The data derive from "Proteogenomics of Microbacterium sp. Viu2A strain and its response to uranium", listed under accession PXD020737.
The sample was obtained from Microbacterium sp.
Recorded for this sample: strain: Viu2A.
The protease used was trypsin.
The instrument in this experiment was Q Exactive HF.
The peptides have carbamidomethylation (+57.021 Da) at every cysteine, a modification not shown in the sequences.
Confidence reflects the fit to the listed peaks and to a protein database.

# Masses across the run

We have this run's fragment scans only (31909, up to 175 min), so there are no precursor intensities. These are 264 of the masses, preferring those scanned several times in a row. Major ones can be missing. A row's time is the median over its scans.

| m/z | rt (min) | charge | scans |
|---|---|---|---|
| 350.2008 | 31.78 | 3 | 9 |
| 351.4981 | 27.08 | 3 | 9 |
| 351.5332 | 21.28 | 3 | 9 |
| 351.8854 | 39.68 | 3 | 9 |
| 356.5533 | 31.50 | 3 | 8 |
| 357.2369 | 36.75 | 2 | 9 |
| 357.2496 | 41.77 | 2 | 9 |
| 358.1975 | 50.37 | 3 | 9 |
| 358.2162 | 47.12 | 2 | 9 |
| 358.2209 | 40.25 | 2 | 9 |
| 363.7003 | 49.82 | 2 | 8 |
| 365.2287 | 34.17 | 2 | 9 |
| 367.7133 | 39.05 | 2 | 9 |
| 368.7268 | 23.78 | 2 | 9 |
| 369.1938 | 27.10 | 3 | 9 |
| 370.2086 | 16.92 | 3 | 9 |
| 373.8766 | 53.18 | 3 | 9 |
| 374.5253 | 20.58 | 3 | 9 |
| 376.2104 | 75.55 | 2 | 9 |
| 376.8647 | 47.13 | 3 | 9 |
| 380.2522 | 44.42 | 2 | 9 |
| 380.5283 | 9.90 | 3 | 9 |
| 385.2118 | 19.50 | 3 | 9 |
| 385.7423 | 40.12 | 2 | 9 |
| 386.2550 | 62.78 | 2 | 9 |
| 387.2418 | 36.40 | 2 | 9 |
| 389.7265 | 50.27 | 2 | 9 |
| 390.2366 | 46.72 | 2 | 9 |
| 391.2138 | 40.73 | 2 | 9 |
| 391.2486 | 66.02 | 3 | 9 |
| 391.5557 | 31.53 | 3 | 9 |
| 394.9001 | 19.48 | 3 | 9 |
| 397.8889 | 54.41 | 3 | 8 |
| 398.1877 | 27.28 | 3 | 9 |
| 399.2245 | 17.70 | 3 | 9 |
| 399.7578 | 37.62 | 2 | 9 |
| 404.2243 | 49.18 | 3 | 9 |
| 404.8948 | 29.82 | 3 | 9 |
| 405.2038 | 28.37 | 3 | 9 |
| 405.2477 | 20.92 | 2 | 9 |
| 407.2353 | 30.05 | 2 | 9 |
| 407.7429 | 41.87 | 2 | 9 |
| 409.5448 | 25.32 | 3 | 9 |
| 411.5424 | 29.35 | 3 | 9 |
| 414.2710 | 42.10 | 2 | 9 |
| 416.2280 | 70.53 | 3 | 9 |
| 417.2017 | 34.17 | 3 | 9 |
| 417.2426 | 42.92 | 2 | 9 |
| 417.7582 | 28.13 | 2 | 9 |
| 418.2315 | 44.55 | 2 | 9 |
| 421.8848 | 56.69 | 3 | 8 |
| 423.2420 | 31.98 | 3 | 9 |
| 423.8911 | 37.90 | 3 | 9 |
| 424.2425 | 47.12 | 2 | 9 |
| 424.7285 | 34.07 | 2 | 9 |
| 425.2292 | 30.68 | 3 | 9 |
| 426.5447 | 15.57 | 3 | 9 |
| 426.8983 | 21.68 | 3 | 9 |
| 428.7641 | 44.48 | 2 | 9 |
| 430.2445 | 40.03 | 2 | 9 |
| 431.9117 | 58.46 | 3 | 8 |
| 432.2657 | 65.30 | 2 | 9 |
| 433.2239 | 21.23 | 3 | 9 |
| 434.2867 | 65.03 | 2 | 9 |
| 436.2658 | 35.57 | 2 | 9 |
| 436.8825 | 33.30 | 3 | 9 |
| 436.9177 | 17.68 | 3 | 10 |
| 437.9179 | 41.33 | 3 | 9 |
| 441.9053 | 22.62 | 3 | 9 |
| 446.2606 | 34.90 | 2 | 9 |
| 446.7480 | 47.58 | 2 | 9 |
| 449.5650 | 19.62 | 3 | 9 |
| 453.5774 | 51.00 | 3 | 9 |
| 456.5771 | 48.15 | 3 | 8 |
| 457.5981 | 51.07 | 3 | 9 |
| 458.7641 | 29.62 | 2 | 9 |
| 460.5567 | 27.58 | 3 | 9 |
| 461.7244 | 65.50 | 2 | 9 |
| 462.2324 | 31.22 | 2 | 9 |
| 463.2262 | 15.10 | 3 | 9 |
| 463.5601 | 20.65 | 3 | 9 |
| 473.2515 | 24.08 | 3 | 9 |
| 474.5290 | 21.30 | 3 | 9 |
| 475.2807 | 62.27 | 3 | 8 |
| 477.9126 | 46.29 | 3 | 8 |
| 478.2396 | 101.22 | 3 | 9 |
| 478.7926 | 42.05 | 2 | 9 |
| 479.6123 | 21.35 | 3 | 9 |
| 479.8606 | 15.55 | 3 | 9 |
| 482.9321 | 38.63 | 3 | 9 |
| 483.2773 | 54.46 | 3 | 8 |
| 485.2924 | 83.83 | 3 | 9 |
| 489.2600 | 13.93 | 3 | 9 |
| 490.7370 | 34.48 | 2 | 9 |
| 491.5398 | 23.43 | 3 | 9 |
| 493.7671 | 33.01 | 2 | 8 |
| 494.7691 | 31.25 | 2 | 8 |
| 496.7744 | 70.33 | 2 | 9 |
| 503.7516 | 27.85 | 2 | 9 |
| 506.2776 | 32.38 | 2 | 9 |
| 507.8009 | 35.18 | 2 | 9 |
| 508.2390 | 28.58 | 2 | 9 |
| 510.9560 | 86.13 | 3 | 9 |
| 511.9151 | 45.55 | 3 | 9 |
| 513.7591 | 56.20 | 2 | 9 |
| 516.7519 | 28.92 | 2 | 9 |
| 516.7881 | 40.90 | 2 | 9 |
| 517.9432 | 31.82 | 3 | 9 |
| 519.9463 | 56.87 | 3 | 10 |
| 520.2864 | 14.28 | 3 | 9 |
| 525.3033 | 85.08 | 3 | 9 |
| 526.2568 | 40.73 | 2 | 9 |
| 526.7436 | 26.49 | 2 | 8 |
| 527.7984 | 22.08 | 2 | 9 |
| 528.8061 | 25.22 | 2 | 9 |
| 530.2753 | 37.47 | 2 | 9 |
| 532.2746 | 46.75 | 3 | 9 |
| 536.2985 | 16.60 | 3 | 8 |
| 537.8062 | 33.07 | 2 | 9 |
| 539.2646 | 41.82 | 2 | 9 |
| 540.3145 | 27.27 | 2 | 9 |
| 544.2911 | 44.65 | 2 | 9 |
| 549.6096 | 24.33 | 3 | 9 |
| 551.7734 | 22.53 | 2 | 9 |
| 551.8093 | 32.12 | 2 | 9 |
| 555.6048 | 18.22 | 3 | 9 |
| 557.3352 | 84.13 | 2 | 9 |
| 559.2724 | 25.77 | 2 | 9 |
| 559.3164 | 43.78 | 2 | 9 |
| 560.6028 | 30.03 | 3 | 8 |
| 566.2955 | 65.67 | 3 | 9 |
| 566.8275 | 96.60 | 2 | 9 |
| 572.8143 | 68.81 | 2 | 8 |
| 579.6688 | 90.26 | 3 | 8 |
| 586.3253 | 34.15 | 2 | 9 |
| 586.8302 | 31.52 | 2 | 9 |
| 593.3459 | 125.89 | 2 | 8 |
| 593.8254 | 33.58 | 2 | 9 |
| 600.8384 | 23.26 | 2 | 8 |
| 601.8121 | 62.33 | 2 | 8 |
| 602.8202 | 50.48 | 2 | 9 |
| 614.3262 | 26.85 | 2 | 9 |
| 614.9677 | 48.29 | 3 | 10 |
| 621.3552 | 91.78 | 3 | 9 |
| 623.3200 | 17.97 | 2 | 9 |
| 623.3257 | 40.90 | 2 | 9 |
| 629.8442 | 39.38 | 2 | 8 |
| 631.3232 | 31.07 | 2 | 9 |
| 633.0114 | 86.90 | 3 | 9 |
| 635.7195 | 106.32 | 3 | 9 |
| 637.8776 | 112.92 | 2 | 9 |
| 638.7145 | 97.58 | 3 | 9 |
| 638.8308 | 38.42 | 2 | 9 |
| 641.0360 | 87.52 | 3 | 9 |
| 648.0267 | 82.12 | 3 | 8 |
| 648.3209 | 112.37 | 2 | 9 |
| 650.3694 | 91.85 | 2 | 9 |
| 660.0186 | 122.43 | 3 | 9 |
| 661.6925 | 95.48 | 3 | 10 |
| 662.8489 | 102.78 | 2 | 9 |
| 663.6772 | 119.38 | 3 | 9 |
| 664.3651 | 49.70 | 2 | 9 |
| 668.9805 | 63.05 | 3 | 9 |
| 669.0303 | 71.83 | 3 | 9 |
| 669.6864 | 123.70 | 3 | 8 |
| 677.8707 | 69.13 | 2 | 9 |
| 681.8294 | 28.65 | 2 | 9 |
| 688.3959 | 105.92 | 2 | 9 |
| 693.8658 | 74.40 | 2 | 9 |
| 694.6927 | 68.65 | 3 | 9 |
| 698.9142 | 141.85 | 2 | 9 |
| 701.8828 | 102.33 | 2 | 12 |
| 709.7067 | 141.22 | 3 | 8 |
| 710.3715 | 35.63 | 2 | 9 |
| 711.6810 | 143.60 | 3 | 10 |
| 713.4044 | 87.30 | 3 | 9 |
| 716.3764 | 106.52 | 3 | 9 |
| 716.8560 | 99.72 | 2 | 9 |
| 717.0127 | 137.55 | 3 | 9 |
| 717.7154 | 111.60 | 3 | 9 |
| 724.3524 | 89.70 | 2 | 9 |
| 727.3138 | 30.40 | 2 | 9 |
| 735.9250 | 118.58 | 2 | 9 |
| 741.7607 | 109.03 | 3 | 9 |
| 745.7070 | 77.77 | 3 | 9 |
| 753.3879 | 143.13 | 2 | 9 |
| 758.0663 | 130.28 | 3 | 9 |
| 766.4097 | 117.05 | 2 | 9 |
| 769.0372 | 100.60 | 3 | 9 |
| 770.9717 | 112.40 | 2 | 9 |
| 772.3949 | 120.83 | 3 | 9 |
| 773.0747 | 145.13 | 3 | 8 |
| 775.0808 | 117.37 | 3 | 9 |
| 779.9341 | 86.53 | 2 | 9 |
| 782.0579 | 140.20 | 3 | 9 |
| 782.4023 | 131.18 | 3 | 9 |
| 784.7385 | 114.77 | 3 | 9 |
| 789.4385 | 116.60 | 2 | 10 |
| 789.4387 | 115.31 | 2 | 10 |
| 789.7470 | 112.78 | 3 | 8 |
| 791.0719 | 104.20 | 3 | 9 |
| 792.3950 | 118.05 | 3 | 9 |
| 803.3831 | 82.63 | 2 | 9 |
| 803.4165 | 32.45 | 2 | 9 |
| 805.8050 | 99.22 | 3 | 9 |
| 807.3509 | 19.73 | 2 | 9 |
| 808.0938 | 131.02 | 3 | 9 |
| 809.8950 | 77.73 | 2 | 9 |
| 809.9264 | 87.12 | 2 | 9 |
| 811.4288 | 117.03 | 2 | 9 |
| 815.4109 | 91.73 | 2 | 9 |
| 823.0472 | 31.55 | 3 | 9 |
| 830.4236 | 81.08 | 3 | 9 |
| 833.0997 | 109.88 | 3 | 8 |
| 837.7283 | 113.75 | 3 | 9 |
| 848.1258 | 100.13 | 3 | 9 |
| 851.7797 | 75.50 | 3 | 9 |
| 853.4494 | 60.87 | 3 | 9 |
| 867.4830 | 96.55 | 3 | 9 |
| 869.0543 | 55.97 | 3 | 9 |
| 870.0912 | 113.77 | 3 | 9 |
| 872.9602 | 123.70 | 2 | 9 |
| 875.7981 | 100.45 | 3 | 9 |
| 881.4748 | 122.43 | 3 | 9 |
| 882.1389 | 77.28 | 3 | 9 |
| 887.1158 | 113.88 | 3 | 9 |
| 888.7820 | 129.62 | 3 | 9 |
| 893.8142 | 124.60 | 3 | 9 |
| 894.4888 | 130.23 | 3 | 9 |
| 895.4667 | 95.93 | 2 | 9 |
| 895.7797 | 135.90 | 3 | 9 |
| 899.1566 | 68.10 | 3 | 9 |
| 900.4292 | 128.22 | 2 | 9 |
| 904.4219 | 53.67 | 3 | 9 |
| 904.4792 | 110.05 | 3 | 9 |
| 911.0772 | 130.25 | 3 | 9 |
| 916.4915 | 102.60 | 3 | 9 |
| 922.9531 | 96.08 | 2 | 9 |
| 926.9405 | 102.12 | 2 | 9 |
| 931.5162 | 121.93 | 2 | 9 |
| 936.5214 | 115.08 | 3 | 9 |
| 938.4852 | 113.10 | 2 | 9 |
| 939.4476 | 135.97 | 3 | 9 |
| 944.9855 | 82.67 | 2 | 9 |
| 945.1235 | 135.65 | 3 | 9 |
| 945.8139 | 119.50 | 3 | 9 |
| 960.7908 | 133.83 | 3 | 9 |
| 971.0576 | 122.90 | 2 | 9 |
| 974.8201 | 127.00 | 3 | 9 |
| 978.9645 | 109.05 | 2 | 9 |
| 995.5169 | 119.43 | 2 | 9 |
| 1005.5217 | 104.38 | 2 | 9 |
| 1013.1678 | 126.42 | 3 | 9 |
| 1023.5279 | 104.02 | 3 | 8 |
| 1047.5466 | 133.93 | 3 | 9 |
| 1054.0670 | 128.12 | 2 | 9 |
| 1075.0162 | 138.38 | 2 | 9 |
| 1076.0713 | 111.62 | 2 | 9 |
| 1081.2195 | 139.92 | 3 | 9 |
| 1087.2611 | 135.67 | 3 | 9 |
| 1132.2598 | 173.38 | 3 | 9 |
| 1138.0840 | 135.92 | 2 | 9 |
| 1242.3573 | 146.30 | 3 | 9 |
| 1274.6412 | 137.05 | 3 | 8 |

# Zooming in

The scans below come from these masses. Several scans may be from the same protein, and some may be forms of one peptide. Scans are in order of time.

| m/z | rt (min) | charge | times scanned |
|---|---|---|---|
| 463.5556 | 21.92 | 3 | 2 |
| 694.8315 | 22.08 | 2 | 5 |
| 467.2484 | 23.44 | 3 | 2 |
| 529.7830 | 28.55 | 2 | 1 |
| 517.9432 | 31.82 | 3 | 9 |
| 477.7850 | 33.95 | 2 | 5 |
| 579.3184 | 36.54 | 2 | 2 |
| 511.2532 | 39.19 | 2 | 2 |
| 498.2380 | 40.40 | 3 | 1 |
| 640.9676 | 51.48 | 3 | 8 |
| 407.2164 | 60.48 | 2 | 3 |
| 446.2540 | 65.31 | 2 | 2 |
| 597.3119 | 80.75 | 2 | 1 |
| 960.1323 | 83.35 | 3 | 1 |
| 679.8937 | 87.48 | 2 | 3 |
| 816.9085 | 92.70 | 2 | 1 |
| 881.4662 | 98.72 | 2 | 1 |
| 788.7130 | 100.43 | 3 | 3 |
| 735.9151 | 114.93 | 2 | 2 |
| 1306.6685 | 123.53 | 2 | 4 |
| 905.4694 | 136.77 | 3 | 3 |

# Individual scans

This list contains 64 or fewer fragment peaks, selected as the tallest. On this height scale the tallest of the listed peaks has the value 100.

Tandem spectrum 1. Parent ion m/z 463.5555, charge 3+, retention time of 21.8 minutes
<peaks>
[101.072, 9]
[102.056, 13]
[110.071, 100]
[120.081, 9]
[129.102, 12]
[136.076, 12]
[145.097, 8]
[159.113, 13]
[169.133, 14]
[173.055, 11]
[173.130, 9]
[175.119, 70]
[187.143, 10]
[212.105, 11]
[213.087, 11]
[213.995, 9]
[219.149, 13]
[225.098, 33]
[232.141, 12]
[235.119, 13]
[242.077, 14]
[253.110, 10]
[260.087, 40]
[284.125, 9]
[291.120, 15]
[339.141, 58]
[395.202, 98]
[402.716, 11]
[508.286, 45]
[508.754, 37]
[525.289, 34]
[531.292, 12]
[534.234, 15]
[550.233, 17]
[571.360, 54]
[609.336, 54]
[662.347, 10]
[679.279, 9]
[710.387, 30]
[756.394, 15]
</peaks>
Assigned peaks: {"y1": 175.12, "y2": 232.14, "y3": 395.20, "y4": 508.29, "y5": 609.34, "y6": 710.39, "b2": 225.10, "b3": 339.14, "b5": 550.23, "b6": 679.28, "int(NP)": 212.11, "immonium E": 102.06, "immonium H": 110.07, "immonium Y": 136.08}
Match: HSNPNETTIYGR
Certainty: secure, 99%
Next best: -

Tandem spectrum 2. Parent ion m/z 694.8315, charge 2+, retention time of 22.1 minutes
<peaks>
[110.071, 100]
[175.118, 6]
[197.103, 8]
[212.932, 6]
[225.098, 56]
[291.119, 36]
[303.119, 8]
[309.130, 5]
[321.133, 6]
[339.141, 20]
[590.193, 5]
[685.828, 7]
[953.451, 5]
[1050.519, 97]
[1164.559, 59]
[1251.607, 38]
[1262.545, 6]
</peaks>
Same neutral mass as scan 1, in a different charge state and at about the same time. The peaks in common include that scan's b2, b3 and y1.
Assigned peaks: {"y1": 175.12, "y9": 1050.52, "y10": 1164.56, "b2": 225.10, "b3": 339.14, "b3-H2O": 321.13, "a2": 197.10, "p-H2O++": 685.83, "immonium H": 110.07}
Match: HSNPNETTIYGR
Certainty: probable, 90%
Next best: -

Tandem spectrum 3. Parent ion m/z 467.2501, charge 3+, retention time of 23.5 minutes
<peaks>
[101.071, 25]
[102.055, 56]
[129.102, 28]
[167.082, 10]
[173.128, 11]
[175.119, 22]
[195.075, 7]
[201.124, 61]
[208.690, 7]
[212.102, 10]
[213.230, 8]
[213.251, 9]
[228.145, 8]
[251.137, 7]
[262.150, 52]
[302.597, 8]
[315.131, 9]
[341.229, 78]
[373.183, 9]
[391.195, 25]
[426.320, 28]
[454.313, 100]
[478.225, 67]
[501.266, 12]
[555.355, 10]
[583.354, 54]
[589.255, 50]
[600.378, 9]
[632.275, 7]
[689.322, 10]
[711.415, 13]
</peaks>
Assigned peaks: {"y1": 175.12, "b2": 228.15, "b3": 341.23, "b4": 454.31, "a4": 426.32}
Match: RALLCDM(+15.99)LVHR
Certainty: outside chance, 30%
Next best: -

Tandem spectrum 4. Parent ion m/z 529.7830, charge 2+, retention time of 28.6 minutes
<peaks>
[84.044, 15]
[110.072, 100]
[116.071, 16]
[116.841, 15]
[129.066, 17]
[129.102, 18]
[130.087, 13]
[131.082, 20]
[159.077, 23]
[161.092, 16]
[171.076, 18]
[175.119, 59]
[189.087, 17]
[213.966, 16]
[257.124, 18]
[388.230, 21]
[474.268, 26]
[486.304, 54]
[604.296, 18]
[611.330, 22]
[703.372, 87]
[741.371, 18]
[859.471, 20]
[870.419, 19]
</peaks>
Assigned peaks: {"y1": 175.12, "y4": 388.23, "y7": 703.37, "b2": 129.07, "b4": 257.12}
Match: GAAGVVTDGGVR
Certainty: secure, 99%
Next best: -

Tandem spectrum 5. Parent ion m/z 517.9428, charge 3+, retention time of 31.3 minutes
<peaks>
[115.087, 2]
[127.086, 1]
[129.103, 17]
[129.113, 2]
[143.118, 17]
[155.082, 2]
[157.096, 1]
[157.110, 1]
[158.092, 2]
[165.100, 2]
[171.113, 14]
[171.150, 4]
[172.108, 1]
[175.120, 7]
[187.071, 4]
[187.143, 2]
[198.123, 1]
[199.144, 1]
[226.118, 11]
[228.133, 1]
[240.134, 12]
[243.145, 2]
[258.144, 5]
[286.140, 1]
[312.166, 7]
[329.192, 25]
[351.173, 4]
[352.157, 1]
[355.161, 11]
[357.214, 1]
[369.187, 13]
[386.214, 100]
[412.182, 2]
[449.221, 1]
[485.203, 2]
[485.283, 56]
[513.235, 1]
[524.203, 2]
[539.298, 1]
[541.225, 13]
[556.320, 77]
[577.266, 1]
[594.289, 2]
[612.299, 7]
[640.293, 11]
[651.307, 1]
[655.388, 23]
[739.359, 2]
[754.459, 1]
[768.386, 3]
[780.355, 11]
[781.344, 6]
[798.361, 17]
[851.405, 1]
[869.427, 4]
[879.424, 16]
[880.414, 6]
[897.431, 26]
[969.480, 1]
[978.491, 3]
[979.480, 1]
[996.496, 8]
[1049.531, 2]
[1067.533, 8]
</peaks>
Assigned peaks: {"y1": 175.12, "y3": 329.19, "y3++": 165.10, "y4": 386.21, "y5": 485.28, "y5++": 243.15, "y6": 556.32, "y7": 655.39, "y8": 754.46, "b2": 258.14, "b5": 612.30, "b7": 798.36, "b8": 897.43, "b8++": 449.22, "b9": 996.50, "b10": 1067.53, "y1-H2O": 157.11, "y1-NH3": 158.09, "y3-NH3": 312.17, "y4-NH3": 369.19, "y6-NH3": 539.30, "b2-H2O": 240.13, "b5-H2O": 594.29, "b6-H2O": 651.31, "b7-H2O": 780.36, "b7-NH3": 781.34, "b8-H2O": 879.42, "b8-NH3": 880.41, "b9-H2O": 978.49, "b9-NH3": 979.48, "b10-H2O": 1049.53, "int(GP-CO)": 127.09, "int(VG-CO)": 129.10, "int(VA-CO)": 143.12, "int(GP)": 155.08, "int(VG)": 157.10, "int(VA)": 171.11, "int(VV-CO)": 171.15, "int(EG)": 187.07, "int(PQ-CO)": 198.12, "int(VV)": 199.14, "int(PQ)": 226.12, "int(AVG)": 228.13, "int(GEV)": 286.14, "int(PQE)": 355.16, "int(PQEG)": 412.18, "int(PQEGE)": 541.23, "int(PQEGEV)": 640.29, "immonium R": 129.11}
Match: EKPQEGEVVAVGPGR
Certainty: secure, 99%
Next best: -

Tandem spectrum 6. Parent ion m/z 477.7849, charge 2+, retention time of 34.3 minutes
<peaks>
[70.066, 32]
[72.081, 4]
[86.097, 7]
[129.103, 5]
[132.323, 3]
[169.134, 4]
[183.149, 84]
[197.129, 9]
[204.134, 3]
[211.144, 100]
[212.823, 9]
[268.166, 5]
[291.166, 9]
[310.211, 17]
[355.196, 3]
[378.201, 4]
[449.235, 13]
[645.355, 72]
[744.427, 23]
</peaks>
Assigned peaks: {"y2": 204.13, "y3": 291.17, "y4": 378.20, "y5": 449.24, "y7": 645.36, "y8": 744.43, "b2": 211.14, "b3": 310.21, "y1-H2O": 129.10, "a2": 183.15, "int(VP-CO)": 169.13, "int(VP)": 197.13, "int(PVA)": 268.17, "int(PVAS)": 355.20, "immonium P": 70.07, "immonium V": 72.08, "immonium L/I": 86.10}
Match: PIVPVASSGK
Certainty: secure, 99%
Next best: -

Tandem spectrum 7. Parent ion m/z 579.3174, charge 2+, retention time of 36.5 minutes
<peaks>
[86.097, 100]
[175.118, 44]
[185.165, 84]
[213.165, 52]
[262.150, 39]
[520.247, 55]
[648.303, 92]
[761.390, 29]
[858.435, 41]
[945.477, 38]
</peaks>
Assigned peaks: {"y1": 175.12, "y6": 520.25, "y7": 648.30, "y8": 761.39, "y9": 858.44, "y10": 945.48, "a2": 185.17, "immonium L/I": 86.10}
Match: LVSPIQSSGGGR
Certainty: secure, 99%
Next best: -

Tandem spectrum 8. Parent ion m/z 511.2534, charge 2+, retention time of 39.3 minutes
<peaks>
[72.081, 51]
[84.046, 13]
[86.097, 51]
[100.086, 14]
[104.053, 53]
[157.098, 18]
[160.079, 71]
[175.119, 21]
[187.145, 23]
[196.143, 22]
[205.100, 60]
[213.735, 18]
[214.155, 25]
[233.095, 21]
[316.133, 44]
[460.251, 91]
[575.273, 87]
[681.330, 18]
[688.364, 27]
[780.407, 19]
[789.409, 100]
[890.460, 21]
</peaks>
Assigned peaks: {"y1": 175.12, "y4": 460.25, "y5": 575.27, "y6": 688.36, "y7": 789.41, "y8": 890.46, "b2": 233.10, "b3-H2O": 316.13, "a2": 205.10, "int(GV)": 157.10, "immonium V": 72.08, "immonium E-H2O": 84.05, "immonium L/I": 86.10, "immonium M": 104.05}
Match: MTTLDGVER
Certainty: secure, 99%
Next best: -

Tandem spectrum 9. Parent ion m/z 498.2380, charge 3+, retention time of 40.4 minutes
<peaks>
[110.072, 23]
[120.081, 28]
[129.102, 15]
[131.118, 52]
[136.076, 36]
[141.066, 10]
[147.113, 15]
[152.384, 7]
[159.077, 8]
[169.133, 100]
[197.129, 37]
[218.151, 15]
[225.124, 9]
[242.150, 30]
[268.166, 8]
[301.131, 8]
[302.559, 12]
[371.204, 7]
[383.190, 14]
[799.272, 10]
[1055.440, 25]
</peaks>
Assigned peaks: {"y1": 147.11, "y3": 371.20, "y9": 1055.44, "b2": 242.15, "y1-H2O": 129.10, "b2-NH3": 225.12, "int(PVA)": 268.17, "int(PVAD)": 383.19, "immonium H": 110.07, "immonium Y": 136.08}
Match: LQPVADYGDYHSK
Certainty: probable, 90%
Next best: -

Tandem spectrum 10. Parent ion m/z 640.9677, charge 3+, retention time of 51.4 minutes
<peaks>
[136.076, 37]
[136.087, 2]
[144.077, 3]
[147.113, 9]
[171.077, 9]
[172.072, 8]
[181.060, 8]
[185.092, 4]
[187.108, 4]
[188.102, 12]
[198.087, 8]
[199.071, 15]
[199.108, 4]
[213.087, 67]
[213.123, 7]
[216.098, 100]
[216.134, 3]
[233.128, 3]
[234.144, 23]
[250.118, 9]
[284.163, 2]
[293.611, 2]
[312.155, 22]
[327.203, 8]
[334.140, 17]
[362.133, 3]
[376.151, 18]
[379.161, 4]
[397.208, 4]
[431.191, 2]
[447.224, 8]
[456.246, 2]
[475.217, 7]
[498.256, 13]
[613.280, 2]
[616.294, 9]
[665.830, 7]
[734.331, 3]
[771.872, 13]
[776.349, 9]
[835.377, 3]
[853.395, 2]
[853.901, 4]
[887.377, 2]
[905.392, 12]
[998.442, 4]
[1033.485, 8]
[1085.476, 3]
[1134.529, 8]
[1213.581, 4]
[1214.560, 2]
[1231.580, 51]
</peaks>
Assigned peaks: {"y1": 147.11, "y2": 234.14, "y3": 397.21, "y3++": 199.11, "y4": 498.26, "y5": 613.28, "y6": 776.35, "y7": 905.39, "y8": 1033.49, "y9": 1134.53, "y10": 1231.58, "y10++": 616.29, "y11++": 665.83, "y13++": 771.87, "y14++": 853.40, "b2": 216.10, "b3": 379.16, "y2-H2O": 216.13, "y7-H2O": 887.38, "y10-H2O": 1213.58, "y10-NH3": 1214.56, "b2-H2O": 198.09, "b2-NH3": 199.07, "b3-NH3": 362.13, "b14-H2O++": 835.38, "a2": 188.10, "int(PD-CO)": 185.09, "int(PD)": 213.09, "int(PDV)": 312.16, "int(PTK)": 327.20, "int(YPD)": 376.15, "int(PTKE)": 456.25, "int(YPDV)": 475.22, "int(PTKEYD)": 734.33, "immonium Y": 136.08, "y14++ isotope": 853.90}
Match: TNYPDVPTKEYDTYSK
Certainty: secure, 99%
Next best: -

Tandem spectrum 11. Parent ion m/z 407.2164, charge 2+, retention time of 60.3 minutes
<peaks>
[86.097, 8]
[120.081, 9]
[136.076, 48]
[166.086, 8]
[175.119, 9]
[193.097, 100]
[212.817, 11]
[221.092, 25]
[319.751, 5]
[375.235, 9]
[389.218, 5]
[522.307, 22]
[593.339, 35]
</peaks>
Assigned peaks: {"y1": 175.12, "y3": 375.24, "y4": 522.31, "y5": 593.34, "b2": 221.09, "a2": 193.10, "immonium L/I": 86.10, "immonium F": 120.08, "immonium Y": 136.08}
Match: GYAFSLR
Certainty: secure, 99%
Next best: -

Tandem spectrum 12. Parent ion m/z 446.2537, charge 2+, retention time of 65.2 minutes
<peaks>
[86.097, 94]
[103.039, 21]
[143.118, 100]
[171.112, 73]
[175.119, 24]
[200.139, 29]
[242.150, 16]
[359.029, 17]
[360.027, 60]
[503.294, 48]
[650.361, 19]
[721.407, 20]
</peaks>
Assigned peaks: {"y1": 175.12, "y4": 503.29, "y5": 650.36, "b2": 171.11, "b3": 242.15, "a2": 143.12, "immonium L/I": 86.10}
Match: GLAFTLNR
Certainty: probable, 90%
Next best: -

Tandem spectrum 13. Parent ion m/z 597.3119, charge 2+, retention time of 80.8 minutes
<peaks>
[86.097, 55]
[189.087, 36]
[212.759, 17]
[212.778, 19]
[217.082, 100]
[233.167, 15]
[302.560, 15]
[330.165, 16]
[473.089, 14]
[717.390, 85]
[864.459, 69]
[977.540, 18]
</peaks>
Assigned peaks: {"y6": 717.39, "y7": 864.46, "y8": 977.54, "b2": 217.08, "b3": 330.17, "a2": 189.09, "immonium L/I": 86.10}
Match: SELFSVDQLR
Certainty: probable, 90%
Next best: -

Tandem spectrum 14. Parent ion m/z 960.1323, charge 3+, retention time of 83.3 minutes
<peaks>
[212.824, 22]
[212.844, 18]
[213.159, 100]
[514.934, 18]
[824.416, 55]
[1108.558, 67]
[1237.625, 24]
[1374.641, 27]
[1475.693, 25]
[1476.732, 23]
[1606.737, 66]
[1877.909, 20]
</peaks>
Assigned peaks: {"y8": 824.42, "y12": 1108.56, "y13": 1237.63, "y14": 1374.64, "y15": 1475.69, "y16": 1606.74, "y19": 1877.91, "b2": 213.16}
Match: LVETGADSEVATVMTHEGGAVSTSLSSSR
Certainty: probable, 90%
Next best: -

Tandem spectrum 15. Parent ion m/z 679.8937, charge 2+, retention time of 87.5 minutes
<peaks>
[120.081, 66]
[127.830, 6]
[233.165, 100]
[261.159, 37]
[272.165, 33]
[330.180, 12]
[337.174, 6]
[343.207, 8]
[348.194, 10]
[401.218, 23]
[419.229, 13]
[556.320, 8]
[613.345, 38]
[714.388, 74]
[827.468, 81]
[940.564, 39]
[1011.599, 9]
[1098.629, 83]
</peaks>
Assigned peaks: {"y3": 343.21, "y5": 556.32, "y6": 613.35, "y7": 714.39, "y8": 827.47, "y9": 940.56, "y10": 1011.60, "y11": 1098.63, "b2": 261.16, "b3": 348.19, "b4": 419.23, "b3-H2O": 330.18, "b4-H2O": 401.22, "a2": 233.17, "immonium F": 120.08}
Match: FISALLTGNVAPR
Certainty: secure, 99%
Next best: -

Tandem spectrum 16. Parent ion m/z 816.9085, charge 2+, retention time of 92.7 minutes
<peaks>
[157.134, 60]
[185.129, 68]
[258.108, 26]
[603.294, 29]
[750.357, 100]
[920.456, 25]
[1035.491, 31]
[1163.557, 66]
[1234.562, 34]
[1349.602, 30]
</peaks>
Assigned peaks: {"y5": 603.29, "y6": 750.36, "y8": 920.46, "y9": 1035.49, "y11": 1163.56, "y13": 1349.60, "b2": 185.13, "a2": 157.13, "int(ADA)": 258.11}
Match: ALVDAGADAVFPEAMR
Certainty: probable, 90%
Next best: -

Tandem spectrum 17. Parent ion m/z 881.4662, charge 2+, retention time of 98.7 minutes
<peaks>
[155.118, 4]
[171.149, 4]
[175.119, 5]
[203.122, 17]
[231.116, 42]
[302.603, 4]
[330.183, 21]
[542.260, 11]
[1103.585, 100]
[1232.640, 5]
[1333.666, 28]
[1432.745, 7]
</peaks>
Assigned peaks: {"y1": 175.12, "y11": 1103.59, "y13": 1333.67, "y14": 1432.75, "b2": 231.12, "b3": 330.18, "a2": 203.12}
Match: VMVVTEPGLFSVAAADR
Certainty: probable, 90%
Next best: -

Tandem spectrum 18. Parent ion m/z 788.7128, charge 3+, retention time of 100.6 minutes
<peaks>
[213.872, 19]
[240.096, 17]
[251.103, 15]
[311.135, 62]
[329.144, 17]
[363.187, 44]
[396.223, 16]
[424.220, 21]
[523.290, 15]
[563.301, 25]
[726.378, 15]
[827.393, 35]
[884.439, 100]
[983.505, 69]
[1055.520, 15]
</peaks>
Assigned peaks: {"y3": 363.19, "y5": 563.30, "y6": 726.38, "y8": 884.44, "y9": 983.51, "b3": 329.14, "b8": 827.39, "b10": 1055.52, "b2-H2O": 240.10, "b3-H2O": 311.14, "b4-H2O": 424.22, "b5-H2O": 523.29, "int(YS)": 251.10}
Match: EQAIVNGDIDYYVGTYSITDK
Certainty: probable, 90%
Next best: -

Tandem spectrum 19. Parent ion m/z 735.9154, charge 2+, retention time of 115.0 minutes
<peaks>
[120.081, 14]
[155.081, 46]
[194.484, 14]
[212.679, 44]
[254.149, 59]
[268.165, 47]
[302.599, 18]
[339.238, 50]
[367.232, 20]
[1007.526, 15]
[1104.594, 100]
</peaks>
Assigned peaks: {"y9": 1007.53, "y10": 1104.59, "b3": 254.15, "b4": 367.23, "a4": 339.24, "int(PG)": 155.08, "int(PGL)": 268.17, "immonium F": 120.08}
Match: VPGLPTAIADEFLK
Certainty: uncertain, 60%
Next best: -

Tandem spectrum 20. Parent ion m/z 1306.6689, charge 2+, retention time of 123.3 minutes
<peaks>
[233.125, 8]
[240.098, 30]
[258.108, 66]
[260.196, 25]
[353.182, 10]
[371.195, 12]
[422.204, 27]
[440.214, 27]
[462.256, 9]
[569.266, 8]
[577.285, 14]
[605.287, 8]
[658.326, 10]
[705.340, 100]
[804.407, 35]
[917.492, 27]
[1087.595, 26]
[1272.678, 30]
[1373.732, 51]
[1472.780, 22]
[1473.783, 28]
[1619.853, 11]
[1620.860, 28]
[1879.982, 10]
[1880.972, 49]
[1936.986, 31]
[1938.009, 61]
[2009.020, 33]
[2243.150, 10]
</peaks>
Assigned peaks: {"y2": 260.20, "y4": 462.26, "y5": 577.29, "y7": 705.34, "y8": 804.41, "y9": 917.49, "y11": 1087.60, "y13": 1272.68, "y14": 1373.73, "y15": 1472.78, "y16": 1619.85, "y18": 1879.98, "y19": 1936.99, "b2": 258.11, "b3": 371.20, "b5": 605.29, "b2-H2O": 240.10, "b3-H2O": 353.18, "b4-H2O": 440.21, "b6-H2O": 658.33, "y15 isotope": 1473.78}
Match: EQISFAGPYFVTGQGLLVGADSDIK
Certainty: secure, 99%
Next best: -

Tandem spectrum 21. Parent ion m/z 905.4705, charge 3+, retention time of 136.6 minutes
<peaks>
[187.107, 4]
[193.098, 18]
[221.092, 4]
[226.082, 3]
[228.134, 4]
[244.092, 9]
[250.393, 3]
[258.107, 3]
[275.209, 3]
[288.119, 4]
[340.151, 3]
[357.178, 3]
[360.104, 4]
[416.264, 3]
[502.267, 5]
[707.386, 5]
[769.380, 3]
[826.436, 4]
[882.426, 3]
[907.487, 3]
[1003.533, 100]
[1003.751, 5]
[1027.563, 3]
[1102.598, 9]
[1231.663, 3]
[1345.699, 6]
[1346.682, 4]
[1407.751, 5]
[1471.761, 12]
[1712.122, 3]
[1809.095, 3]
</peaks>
Assigned peaks: {"y4": 416.26, "y6": 707.39, "y9": 1003.53, "y9++": 502.27, "y10": 1102.60, "y11": 1231.66, "y12": 1345.70, "b2": 187.11, "int(NE-H2O)": 226.08, "int(LN)": 228.13, "int(NE)": 244.09, "int(AEG)": 258.11, "int(LNE)": 357.18}
Match: SVGSQAWALAEGVLNEVPAQYQGAIR
Certainty: probable, 90%
Next best: -

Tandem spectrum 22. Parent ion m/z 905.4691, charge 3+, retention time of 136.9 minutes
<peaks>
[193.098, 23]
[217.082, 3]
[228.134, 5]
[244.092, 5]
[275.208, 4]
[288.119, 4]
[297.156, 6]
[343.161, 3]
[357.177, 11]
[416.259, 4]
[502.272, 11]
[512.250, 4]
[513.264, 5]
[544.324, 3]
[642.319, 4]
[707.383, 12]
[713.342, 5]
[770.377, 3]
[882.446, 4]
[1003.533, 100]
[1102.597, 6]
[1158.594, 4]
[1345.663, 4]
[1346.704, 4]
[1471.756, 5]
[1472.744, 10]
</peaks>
Same precursor as scan 21 and at about the same time. The peaks in common include scan 21's y4, y6, y9, y9++ and y10.
Assigned peaks: {"y4": 416.26, "y5": 544.32, "y6": 707.38, "y9": 1003.53, "y9++": 502.27, "y10": 1102.60, "y12": 1345.66, "b6-H2O": 512.25, "b9-H2O": 882.45, "int(LN)": 228.13, "int(NE)": 244.09, "int(PAQ)": 297.16, "int(NEV)": 343.16, "int(LNE)": 357.18}
Match: SVGSQAWALAEGVLNEVPAQYQGAIR
Certainty: uncertain, 60%
Next best: -

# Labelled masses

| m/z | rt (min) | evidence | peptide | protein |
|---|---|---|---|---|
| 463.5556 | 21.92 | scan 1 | HSNPNETTIYGR | Htaa domain-containing protein (A0AAD3X0I5) |
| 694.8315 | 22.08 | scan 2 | HSNPNETTIYGR | Htaa domain-containing protein (A0AAD3X0I5) |
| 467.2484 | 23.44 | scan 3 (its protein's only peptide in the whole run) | RALLCDM(+15.99)LVHR (only a guess) | Response regulator receiver protein (A0A147F3T9), if the peptide is right (rests on one peptide) |
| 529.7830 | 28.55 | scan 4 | GAAGVVTDGGVR | Fumarylacetoacetate hydrolase family protein (A0AAJ5VD74) |
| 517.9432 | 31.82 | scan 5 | EKPQEGEVVAVGPGR | groES |
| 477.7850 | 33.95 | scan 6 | PIVPVASSGK | uvrA |
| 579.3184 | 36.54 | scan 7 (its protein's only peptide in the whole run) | LVSPIQSSGGGR | Transporter (A0A4Y4B9V3) (rests on one peptide) |
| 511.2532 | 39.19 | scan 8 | MTTLDGVER | pheT |
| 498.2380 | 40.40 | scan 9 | LQPVADYGDYHSK | Sugar ABC transporter substrate-binding protein (A0AAJ5VBV9) |
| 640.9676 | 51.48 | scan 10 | TNYPDVPTKEYDTYSK | ABC transporter substrate-binding protein (A0A4Y4B383) |
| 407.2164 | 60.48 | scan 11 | GYAFSLR | pheT |
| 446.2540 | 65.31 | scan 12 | GLAFTLNR | Htaa domain-containing protein (A0AAD3X0I5) |
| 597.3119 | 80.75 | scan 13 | SELFSVDQLR | prpB |
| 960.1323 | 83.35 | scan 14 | LVETGADSEVATVMTHEGGAVSTSLSSSR | Gfo/Idh/MocA family oxidoreductase (A0ACD4B366) |
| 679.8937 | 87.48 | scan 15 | FISALLTGNVAPR | pheT |
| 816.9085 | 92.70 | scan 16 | ALVDAGADAVFPEAMR | prpB |
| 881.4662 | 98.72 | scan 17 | VMVVTEPGLFSVAAADR | ParA family protein (A0ACD4BA50) |
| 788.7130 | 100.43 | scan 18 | EQAIVNGDIDYYVGTYSITDK | ABC transporter substrate-binding protein (A0A4Y4B383) |
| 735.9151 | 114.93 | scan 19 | VPGLPTAIADEFLK (uncertain) | Sugar ABC transporter substrate-binding protein (A0AAJ5VBV9), if the peptide is right |
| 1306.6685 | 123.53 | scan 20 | EQISFAGPYFVTGQGLLVGADSDIK | ABC transporter substrate-binding protein (A0A4Y4B383) |
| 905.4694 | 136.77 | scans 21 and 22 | SVGSQAWALAEGVLNEVPAQYQGAIR | Htaa domain-containing protein (A0AAD3X0I5) |

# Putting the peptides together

- Scans 1, 2, 12 and 21: 3 peptides of Htaa domain-containing protein (F6W70_11720, A0AAD3X0I5, Microbacterium maritypicum). These scans cover residues 128-139, 554-579 and 1150-1157 of its 1398 residues. Scan 22 may belong here too.
- Scans 8, 11 and 15: 3 peptides of Phenylalanine--tRNA ligase beta subunit (pheT, A0AAD3X3G0, Microbacterium maritypicum). These scans cover residues 175-181, 302-310 and 632-644 of its 836 residues.
- Scans 10, 18 and 20: 3 peptides of ABC transporter substrate-binding protein (F6W70_15615, A0A4Y4B383, Microbacterium maritypicum). These scans cover residues 125-145, 148-172 and 197-212 of its 305 residues.
- Scans 13 and 16: 2 peptides of Methylisocitrate lyase (prpB, A0AAD3ZYM9, Microbacterium maritypicum). These scans cover residues 179-194 and 220-229 of its 300 residues.